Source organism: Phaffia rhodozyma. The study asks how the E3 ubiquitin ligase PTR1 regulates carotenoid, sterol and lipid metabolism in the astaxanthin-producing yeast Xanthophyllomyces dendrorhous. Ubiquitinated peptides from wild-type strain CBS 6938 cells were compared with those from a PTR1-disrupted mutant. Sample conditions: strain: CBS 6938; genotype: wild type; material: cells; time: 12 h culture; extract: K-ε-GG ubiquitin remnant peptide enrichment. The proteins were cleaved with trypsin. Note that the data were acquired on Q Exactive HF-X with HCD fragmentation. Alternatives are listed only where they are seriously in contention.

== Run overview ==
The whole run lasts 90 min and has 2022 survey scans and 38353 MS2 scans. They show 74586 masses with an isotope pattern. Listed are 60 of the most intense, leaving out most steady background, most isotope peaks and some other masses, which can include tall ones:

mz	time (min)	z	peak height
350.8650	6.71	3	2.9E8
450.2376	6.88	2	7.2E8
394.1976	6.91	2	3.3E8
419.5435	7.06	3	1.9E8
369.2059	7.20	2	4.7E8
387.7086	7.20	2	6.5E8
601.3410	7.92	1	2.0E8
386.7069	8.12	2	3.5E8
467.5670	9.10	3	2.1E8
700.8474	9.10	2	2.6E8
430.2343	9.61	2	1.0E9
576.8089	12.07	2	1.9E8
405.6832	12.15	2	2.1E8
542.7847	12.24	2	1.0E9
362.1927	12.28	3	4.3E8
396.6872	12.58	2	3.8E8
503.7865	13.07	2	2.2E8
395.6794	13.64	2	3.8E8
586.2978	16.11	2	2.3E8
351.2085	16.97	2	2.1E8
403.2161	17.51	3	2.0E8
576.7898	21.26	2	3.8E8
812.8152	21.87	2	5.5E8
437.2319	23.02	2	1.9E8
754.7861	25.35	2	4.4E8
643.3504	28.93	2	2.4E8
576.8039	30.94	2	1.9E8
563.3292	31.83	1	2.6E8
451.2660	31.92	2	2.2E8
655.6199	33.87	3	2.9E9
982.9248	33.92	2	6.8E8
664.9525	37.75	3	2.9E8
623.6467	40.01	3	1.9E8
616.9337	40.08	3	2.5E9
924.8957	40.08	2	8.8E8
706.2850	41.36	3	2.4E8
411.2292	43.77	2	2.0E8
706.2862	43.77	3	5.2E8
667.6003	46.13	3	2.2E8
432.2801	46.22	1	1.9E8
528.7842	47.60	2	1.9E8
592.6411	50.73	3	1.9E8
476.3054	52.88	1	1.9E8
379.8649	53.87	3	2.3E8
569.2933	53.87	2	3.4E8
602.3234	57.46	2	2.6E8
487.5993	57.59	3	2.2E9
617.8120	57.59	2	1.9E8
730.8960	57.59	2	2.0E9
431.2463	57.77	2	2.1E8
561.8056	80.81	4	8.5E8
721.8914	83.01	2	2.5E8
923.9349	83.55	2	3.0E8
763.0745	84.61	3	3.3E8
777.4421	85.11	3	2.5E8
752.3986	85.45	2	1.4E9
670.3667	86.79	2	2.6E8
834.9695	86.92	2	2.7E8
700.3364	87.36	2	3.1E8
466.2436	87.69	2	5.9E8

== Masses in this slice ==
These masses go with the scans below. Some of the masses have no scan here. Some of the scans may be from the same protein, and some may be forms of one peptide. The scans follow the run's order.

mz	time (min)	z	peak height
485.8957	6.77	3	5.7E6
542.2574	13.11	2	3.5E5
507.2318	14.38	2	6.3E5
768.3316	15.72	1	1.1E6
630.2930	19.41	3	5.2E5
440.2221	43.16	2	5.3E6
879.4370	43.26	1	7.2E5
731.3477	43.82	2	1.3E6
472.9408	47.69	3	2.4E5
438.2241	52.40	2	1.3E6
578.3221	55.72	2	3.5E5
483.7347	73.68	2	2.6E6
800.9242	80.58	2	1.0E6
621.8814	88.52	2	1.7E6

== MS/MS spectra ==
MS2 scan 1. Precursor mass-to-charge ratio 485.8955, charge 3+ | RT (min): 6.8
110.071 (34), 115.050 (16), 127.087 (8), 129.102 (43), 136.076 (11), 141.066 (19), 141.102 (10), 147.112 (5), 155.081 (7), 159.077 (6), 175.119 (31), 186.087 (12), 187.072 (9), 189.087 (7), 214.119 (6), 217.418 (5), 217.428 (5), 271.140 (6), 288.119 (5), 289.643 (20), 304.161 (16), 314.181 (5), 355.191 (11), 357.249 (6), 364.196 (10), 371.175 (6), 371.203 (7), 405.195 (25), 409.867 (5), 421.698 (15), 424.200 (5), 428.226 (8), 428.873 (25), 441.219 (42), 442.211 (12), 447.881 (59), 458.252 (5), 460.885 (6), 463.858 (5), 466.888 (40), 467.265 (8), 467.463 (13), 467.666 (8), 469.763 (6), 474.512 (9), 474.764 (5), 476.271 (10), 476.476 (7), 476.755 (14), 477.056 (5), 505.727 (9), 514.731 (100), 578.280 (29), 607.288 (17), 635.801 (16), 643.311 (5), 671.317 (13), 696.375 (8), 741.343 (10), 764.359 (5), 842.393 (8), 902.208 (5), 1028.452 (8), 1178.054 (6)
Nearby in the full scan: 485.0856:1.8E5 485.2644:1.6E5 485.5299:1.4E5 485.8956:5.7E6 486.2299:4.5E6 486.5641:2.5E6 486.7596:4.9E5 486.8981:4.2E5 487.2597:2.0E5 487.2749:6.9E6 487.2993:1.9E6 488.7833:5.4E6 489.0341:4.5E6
Peaks accounted for: [(175.119, "y1"), (304.161, "y2"), (441.219, "y3"), (578.280, "y4"), (289.643, "y4^2+"), (741.343, "y5"), (371.175, "y5^2+"), (842.393, "y6"), (421.698, "y6^2+"), (1028.452, "y8"), (514.731, "y8^2+"), (635.801, "y9^2+"), (424.200, "y9^3+"), (671.317, "y10^2+"), (447.881, "y10^3+"), (466.888, "y11^3+"), (115.050, "b2"), (186.087, "b3"), (428.226, "b4"), (505.727, "y8-H2O^2+"), (159.077, "internal GE-CO"), (187.072, "internal GE"), (288.119, "internal GET"), (314.181, "internal AK(gg)"), (371.203, "internal GAK(gg)"), (110.071, "immonium H"), (136.076, "immonium Y")]
Possible identities:
  GGAK(gg)GETYHHER 99%

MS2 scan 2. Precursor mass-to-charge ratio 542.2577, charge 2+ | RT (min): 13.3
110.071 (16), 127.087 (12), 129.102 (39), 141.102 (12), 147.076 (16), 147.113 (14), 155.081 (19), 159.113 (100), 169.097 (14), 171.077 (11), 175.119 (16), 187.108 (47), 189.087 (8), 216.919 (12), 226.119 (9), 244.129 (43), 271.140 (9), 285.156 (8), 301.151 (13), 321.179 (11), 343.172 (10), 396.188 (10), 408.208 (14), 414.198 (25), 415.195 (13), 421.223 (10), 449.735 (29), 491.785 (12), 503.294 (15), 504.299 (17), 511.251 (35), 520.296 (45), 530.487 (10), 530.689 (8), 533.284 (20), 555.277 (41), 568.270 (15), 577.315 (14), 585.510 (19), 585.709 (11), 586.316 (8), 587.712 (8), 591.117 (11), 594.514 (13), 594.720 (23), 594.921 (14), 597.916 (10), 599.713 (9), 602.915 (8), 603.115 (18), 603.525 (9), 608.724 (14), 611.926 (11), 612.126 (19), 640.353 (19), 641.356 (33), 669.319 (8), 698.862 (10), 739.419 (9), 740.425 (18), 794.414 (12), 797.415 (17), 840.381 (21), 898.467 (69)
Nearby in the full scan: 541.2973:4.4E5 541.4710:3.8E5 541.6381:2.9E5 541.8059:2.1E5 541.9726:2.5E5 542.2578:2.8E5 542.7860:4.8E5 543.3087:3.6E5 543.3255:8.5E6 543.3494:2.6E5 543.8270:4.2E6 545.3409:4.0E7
Peaks accounted for: no ion series assigned
Possible identities: none found

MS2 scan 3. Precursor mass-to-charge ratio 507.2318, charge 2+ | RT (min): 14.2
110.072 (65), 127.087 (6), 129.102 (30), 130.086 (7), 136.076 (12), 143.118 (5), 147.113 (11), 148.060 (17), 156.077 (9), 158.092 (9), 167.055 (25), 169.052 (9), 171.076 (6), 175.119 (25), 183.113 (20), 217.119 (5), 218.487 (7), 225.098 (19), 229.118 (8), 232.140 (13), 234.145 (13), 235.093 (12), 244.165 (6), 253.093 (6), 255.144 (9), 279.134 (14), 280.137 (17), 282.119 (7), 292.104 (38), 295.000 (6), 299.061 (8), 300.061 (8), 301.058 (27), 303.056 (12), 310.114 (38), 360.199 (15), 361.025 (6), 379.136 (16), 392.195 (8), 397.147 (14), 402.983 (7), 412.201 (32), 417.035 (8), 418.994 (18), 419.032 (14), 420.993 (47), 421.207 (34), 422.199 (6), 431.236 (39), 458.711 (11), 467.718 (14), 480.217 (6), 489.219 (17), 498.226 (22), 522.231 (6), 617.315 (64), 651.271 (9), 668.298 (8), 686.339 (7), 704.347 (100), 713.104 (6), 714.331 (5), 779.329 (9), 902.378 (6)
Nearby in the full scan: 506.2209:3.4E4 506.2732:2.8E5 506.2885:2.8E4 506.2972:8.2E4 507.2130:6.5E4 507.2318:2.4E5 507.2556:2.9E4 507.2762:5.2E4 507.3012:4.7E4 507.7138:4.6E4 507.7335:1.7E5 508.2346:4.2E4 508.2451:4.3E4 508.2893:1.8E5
Peaks accounted for: [(175.119, "y1"), (232.140, "y2"), (360.199, "y3"), (431.236, "y4"), (617.315, "y5"), (704.347, "y6"), (421.207, "y7^2+"), (310.114, "b3"), (397.147, "b4"), (158.092, "y1-NH3"), (686.339, "y6-H2O"), (412.201, "y7-H2O^2+"), (292.104, "b3-H2O"), (379.136, "b4-H2O"), (282.119, "a3"), (498.226, "parent-H2O^2+"), (225.098, "internal HS"), (253.093, "internal DH"), (110.072, "immonium H")]
Possible identities:
  GDHSWAQGR 99%

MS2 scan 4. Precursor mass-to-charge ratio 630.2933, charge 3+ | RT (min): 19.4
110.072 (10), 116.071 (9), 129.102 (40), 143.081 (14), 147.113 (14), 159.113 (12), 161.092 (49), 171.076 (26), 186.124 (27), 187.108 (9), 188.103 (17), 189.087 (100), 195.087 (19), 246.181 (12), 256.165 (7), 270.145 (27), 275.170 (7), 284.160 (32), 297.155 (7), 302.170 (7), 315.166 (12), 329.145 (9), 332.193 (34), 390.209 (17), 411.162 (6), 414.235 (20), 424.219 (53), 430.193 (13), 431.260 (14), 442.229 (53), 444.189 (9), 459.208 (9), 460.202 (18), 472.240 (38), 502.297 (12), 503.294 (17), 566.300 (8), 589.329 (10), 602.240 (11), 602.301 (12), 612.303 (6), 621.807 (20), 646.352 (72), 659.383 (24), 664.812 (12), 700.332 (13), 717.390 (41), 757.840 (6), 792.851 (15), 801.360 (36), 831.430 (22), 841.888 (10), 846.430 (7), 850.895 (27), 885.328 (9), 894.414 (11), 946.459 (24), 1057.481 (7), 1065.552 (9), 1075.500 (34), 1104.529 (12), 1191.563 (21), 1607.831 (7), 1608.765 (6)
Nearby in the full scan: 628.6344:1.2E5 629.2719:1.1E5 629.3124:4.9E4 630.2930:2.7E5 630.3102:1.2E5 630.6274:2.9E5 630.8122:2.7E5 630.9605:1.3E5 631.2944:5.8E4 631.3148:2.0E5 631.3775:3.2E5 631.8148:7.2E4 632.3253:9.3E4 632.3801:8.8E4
Peaks accounted for: [(147.113, "y1"), (275.170, "y3"), (332.193, "y4"), (431.260, "y5"), (502.297, "y6"), (589.329, "y7"), (646.352, "y8"), (717.390, "y9"), (846.430, "y10"), (1104.529, "y13"), (1191.563, "y14"), (664.812, "y15^2+"), (700.332, "y16^2+"), (757.840, "y17^2+"), (801.360, "y18^2+"), (850.895, "y19^2+"), (894.414, "y20^2+"), (189.087, "b2"), (129.102, "y1-H2O"), (315.166, "y4-NH3"), (414.235, "y5-NH3"), (792.851, "y18-NH3^2+"), (841.888, "y19-H2O^2+"), (171.076, "b2-H2O"), (270.145, "b3-H2O"), (161.092, "a2"), (159.113, "internal SV-CO"), (187.108, "internal SV"), (411.162, "internal SDAH"), (110.072, "immonium H")]
Possible identities:
  TSVSDAHSGSNEAGSAVGGAK 99%

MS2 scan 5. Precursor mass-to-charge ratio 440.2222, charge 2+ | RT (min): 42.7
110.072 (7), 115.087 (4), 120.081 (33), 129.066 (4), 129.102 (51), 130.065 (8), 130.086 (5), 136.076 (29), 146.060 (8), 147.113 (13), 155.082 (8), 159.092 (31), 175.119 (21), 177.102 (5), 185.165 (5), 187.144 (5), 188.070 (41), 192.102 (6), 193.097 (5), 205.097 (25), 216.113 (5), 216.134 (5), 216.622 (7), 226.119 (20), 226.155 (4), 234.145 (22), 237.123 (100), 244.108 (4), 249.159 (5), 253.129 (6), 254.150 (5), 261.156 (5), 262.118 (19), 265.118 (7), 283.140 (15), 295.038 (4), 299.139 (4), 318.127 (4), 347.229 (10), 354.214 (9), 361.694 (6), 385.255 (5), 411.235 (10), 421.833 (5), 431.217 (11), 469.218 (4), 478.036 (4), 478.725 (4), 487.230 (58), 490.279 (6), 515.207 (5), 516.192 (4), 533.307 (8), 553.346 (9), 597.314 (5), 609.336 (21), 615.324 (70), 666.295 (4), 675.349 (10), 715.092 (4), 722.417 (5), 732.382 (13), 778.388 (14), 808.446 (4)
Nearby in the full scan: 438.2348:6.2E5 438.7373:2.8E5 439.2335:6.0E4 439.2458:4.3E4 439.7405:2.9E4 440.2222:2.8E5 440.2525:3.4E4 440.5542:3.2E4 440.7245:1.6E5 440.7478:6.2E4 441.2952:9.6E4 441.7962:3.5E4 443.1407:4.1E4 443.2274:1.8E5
Peaks accounted for: [(205.097, "y1"), (262.118, "y2"), (487.230, "y5"), (615.324, "y6"), (778.388, "y7"), (265.118, "b2"), (675.349, "b7"), (244.108, "y2-H2O"), (237.123, "a2"), (431.217, "parent-H2O^2+"), (129.066, "internal GA"), (155.082, "internal PG"), (226.119, "internal PGA"), (226.155, "internal KP"), (283.140, "internal PGAG"), (354.214, "internal KPGA"), (136.076, "immonium Y"), (159.092, "immonium W")]
Possible identities:
  TYKPGAGW 99%

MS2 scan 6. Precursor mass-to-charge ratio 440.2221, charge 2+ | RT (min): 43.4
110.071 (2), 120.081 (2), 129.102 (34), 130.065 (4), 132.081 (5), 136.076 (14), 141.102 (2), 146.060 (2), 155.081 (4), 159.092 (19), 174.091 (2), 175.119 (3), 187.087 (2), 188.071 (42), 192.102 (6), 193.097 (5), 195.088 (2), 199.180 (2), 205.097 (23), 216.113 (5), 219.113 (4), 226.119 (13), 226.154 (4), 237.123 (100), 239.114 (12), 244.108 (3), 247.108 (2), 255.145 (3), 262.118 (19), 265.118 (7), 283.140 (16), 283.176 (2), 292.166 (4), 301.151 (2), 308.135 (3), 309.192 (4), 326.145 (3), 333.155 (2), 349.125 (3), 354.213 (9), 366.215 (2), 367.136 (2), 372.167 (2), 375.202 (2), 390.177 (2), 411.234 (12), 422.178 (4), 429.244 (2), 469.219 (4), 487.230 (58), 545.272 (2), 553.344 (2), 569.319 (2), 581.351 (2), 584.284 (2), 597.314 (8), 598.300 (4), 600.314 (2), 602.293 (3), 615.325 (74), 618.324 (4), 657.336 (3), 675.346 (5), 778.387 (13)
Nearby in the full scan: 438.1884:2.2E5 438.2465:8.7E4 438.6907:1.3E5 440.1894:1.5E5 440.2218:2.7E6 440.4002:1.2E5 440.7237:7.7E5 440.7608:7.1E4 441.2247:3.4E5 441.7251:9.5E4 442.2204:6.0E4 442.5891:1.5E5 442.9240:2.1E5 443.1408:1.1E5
Same precursor as scan 5. Recurring here: scan 5's b2, b7, y1, y2, y5, y6 and y7.
Peaks accounted for: [(205.097, "y1"), (262.118, "y2"), (333.155, "y3"), (390.177, "y4"), (487.230, "y5"), (615.325, "y6"), (778.387, "y7"), (265.118, "b2"), (618.324, "b6"), (675.346, "b7"), (187.087, "y1-H2O"), (244.108, "y2-H2O"), (372.167, "y4-H2O"), (598.300, "y6-NH3"), (247.108, "b2-H2O"), (375.202, "b3-H2O"), (600.314, "b6-H2O"), (301.151, "b6-NH3^2+"), (657.336, "b7-H2O"), (237.123, "a2"), (155.081, "internal PG"), (226.119, "internal PGA"), (226.154, "internal KP"), (283.140, "internal PGAG"), (283.176, "internal KPG"), (292.166, "internal YK"), (354.213, "internal KPGA"), (136.076, "immonium Y"), (159.092, "immonium W")]
Possible identities:
  TYKPGAGW 99%

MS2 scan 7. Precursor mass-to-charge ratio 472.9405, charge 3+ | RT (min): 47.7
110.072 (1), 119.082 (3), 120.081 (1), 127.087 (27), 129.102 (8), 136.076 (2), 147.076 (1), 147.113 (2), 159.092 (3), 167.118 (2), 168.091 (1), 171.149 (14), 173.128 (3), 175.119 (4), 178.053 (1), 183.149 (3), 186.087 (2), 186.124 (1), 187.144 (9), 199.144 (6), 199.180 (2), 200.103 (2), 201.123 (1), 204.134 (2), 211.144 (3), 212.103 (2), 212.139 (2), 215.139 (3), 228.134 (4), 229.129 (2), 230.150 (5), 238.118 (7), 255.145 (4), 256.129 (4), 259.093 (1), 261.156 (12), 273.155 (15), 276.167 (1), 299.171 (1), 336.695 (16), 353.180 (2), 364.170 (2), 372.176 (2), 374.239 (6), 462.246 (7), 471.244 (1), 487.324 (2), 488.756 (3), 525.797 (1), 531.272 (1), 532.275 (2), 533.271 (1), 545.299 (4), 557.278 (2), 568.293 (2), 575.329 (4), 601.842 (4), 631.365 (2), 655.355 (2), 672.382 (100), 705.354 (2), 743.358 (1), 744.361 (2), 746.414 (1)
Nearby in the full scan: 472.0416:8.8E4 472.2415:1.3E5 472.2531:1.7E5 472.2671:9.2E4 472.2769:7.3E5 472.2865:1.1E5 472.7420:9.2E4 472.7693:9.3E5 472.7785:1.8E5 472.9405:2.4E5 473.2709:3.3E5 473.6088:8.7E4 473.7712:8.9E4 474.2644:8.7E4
Peaks accounted for: [(175.119, "y1"), (568.293, "y4"), (705.354, "y5"), (353.180, "y5^2+"), (488.756, "y8^2+"), (545.299, "y9^2+"), (601.842, "y10^2+"), (215.139, "b2"), (187.144, "a2"), (110.072, "immonium H")]
Possible identities:
  TLILSALHHQQR 90%

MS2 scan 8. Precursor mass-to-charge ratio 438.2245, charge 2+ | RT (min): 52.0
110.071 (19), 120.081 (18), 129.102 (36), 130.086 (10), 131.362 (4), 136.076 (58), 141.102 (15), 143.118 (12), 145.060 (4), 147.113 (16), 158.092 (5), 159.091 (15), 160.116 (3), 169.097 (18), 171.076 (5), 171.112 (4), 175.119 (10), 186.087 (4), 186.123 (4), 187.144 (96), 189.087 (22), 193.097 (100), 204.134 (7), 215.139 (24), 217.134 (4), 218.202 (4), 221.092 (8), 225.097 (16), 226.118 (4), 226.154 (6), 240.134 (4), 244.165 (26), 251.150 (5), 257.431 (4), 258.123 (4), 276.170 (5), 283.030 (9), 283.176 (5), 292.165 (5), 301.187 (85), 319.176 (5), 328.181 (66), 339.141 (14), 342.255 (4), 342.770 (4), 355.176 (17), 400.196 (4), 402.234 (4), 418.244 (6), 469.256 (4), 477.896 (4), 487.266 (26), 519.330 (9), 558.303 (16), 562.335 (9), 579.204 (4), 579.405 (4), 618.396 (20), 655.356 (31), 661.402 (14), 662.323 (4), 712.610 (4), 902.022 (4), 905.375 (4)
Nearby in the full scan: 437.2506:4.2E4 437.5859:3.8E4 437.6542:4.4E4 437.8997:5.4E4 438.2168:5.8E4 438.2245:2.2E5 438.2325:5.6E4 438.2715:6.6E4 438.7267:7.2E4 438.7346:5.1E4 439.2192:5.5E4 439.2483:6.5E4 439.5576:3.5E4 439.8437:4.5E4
Peaks accounted for: [(147.113, "y1"), (204.134, "y2"), (301.187, "y3"), (487.266, "y4"), (558.303, "y5"), (655.356, "y6"), (328.181, "y6^2+"), (221.092, "b2"), (129.102, "y1-H2O"), (130.086, "y1-NH3"), (186.123, "y2-H2O"), (283.176, "y3-H2O"), (469.256, "y4-H2O"), (193.097, "a2"), (141.102, "internal PA-CO"), (169.097, "internal PA"), (258.123, "internal AW"), (355.176, "internal PAW"), (136.076, "immonium Y"), (159.091, "immonium W")]
Possible identities:
  GYPAWPGK 99%

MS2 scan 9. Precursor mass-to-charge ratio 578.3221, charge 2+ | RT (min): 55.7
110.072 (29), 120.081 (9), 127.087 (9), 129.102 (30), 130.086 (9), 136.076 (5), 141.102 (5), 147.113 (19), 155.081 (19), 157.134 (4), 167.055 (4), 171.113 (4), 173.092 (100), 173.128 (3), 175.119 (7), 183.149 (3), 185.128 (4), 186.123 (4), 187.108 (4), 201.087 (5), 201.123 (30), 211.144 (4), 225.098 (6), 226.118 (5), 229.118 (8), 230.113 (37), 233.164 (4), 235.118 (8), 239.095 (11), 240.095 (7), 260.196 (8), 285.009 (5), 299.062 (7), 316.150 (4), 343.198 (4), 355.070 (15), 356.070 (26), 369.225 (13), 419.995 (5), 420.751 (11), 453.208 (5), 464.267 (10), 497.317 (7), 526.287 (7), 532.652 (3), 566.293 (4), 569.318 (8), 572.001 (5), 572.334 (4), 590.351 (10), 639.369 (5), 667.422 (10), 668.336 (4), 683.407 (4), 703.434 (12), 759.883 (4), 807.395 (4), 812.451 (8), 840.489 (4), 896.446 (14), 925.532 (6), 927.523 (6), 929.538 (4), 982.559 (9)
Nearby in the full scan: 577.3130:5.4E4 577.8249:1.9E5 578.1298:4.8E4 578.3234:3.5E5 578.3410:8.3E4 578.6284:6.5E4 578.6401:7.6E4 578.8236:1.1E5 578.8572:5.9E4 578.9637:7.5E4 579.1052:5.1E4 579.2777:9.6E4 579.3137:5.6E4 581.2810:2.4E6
Peaks accounted for: [(147.113, "y1"), (260.196, "y2"), (590.351, "y6"), (703.434, "y7"), (840.489, "y8"), (420.751, "y8^2+"), (927.523, "y9"), (464.267, "y9^2+"), (229.118, "b2"), (316.150, "b3"), (453.208, "b4"), (566.293, "b5"), (896.446, "b9"), (129.102, "y1-H2O"), (130.086, "y1-NH3"), (572.334, "y6-H2O"), (807.395, "b8-H2O"), (201.123, "a2"), (569.318, "parent-H2O^2+"), (230.113, "internal SAA"), (343.198, "internal SAAI"), (110.072, "immonium H")]
Possible identities:
  DLSHLTSAAIK 99%

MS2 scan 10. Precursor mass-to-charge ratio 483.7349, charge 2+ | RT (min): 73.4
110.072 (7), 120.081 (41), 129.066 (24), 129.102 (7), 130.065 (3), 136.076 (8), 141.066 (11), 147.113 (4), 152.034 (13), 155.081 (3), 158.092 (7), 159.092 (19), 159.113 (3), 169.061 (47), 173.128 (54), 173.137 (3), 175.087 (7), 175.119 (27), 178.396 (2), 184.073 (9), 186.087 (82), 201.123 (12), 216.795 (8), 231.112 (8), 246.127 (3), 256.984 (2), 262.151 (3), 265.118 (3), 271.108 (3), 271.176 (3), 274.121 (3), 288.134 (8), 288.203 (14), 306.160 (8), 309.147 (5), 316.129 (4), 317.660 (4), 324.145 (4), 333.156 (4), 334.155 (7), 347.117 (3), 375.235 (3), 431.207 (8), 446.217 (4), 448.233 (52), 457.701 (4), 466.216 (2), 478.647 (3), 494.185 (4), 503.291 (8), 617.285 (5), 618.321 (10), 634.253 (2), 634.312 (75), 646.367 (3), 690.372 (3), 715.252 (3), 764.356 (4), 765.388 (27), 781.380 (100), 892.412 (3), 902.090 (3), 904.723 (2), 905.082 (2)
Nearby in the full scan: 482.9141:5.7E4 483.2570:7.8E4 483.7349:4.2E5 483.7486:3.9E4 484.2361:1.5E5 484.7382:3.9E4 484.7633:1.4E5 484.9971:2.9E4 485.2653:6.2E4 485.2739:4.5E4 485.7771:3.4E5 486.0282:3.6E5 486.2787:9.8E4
Peaks accounted for: [(175.119, "y1"), (288.203, "y2"), (448.233, "y3"), (634.312, "y4"), (317.660, "y4^2+"), (781.380, "y5"), (186.087, "b2"), (333.156, "b3"), (271.176, "y2-NH3"), (431.207, "y3-NH3"), (617.285, "y4-NH3"), (309.147, "y4-NH3^2+"), (764.356, "y5-NH3"), (892.412, "y6-NH3"), (169.061, "b2-NH3"), (316.129, "b3-NH3"), (158.092, "a2"), (246.127, "internal C(cam)I-CO"), (274.121, "internal C(cam)I"), (306.160, "internal FW-CO"), (334.155, "internal FW"), (347.117, "internal WC(cam)"), (494.185, "internal FWC(cam)"), (120.081, "immonium F"), (159.092, "immonium W")]
Possible identities:
  GQFWC(cam)IR 99%

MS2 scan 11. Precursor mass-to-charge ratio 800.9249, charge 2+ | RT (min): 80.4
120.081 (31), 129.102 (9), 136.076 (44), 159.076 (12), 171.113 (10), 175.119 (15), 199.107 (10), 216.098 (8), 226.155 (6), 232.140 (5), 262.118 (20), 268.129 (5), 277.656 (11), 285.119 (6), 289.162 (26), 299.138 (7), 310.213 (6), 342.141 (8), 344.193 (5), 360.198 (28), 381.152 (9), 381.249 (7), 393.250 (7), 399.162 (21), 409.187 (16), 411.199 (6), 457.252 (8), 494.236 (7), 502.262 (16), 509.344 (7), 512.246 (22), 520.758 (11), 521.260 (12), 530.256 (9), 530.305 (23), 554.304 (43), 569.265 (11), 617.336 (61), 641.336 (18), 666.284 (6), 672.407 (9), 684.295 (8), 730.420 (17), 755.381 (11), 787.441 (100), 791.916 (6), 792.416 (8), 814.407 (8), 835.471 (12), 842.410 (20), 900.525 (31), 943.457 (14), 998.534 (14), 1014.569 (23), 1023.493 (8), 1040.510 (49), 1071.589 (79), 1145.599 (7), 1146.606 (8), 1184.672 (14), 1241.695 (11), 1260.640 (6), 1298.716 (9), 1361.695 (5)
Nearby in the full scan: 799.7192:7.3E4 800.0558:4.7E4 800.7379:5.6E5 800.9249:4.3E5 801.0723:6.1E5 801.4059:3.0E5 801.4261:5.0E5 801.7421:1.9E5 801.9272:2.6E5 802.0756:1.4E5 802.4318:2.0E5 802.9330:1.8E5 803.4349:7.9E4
Peaks accounted for: [(175.119, "y1"), (232.140, "y2"), (289.162, "y3"), (360.198, "y4"), (530.305, "y6"), (617.336, "y7"), (730.420, "y8"), (787.441, "y9"), (900.525, "y10"), (1014.569, "y11"), (1071.589, "y12"), (1184.672, "y13"), (1241.695, "y14"), (1298.716, "y15"), (159.076, "b2"), (530.256, "b7"), (814.407, "b10"), (285.119, "b4-H2O"), (342.141, "b5-H2O"), (399.162, "b6-H2O"), (512.246, "b7-H2O"), (569.265, "b8-H2O"), (684.295, "b9-NH3"), (502.262, "a7"), (791.916, "parent-H2O^2+"), (792.416, "parent-NH3^2+"), (171.113, "internal GL")]
Possible identities:
  TGSGGGLGNLGISGLAGGR 99%
Probable co-eluting peptide: KPVLAYYYFNTPTSNSPPNAR (3+, m/z 800.74): b2 226.155, y4 457.252, b5 509.344, y5 554.304, y6 641.336, b6 672.407, y7 755.381, b7 835.471, y8 842.410, y9 943.457, b8 998.534, y10 1040.510, b9 1145.599

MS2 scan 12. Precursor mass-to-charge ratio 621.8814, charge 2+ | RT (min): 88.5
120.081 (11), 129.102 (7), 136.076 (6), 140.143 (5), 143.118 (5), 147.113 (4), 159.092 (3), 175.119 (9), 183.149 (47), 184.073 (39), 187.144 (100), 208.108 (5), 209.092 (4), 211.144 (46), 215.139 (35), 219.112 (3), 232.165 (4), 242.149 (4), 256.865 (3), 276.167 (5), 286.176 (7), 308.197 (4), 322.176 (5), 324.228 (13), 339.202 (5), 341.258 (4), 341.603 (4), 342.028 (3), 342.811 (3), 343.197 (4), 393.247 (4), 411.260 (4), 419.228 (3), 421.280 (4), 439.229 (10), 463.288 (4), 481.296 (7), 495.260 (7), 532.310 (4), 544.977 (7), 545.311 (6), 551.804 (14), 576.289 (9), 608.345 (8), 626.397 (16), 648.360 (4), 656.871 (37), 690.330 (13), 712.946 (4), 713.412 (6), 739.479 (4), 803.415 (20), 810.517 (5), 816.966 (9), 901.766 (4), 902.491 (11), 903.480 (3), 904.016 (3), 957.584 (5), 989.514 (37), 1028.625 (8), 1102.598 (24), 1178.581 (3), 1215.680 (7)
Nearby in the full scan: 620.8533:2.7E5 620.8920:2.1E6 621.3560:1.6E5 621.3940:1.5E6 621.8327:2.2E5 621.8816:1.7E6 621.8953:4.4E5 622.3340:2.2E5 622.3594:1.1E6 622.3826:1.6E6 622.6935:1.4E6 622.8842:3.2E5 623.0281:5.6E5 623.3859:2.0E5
Peaks accounted for: [(175.119, "y1"), (626.397, "y5"), (739.479, "y6"), (810.517, "y7"), (957.584, "y8"), (1028.625, "y9"), (215.139, "b2"), (286.176, "b3"), (187.144, "a2"), (324.228, "internal LPI"), (120.081, "immonium F")]
Possible identities:
  TLAFALPILQR 98%

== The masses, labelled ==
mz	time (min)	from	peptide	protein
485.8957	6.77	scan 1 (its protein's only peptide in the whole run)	GGAK(gg)GETYHHER	Major facilitator superfamily domain, general substrate transporter (A0A0F7SJK6) (rests on one peptide)
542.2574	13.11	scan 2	unknown	-
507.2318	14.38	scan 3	GDHSWAQGR	Transcription factor IIS, N-terminal (A0A0F7SN00)
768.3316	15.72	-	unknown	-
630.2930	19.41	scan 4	TSVSDAHSGSNEAGSAVGGAK	Protein CASP (A0A0F7SN10)
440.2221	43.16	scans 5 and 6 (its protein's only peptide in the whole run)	TYKPGAGW	Uncharacterized protein (A0A0F7SFR4) (rests on one peptide)
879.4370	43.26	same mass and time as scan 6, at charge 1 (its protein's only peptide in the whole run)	TYKPGAGW	Uncharacterized protein (A0A0F7SFR4) (rests on one peptide)
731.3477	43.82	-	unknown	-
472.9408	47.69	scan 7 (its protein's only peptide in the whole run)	TLILSALHHQQR	RNA polymerase III transcription factor TFIIIC (A0A0F7SFZ1) (rests on one peptide)
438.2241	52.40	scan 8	GYPAWPGK	Transcription factor IIS, N-terminal (A0A0F7SN00)
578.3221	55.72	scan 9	DLSHLTSAAIK	Transcription factor IIS, N-terminal (A0A0F7SN00)
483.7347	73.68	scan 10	GQFWC(cam)IR	Transcription factor IIS, N-terminal (A0A0F7SN00)
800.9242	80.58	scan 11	TGSGGGLGNLGISGLAGGR	Protein CASP (A0A0F7SN10)
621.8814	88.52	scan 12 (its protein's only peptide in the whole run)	TLAFALPILQR	Dead-domain-containing protein (A0A0F7SFA9) (rests on one peptide)

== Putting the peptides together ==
- Scans 3, 8, 9 and 10: 4 peptides of Transcription factor IIS, N-terminal (A0A0F7SN00, Phaffia rhodozyma). These scans cover residues 32-39, 58-64 and 69-88 of its 460 residues.
- Scans 4 and 11: 2 peptides of Protein CASP (A0A0F7SN10, Phaffia rhodozyma). These scans cover residues 467-487 and 599-617 of its 712 residues.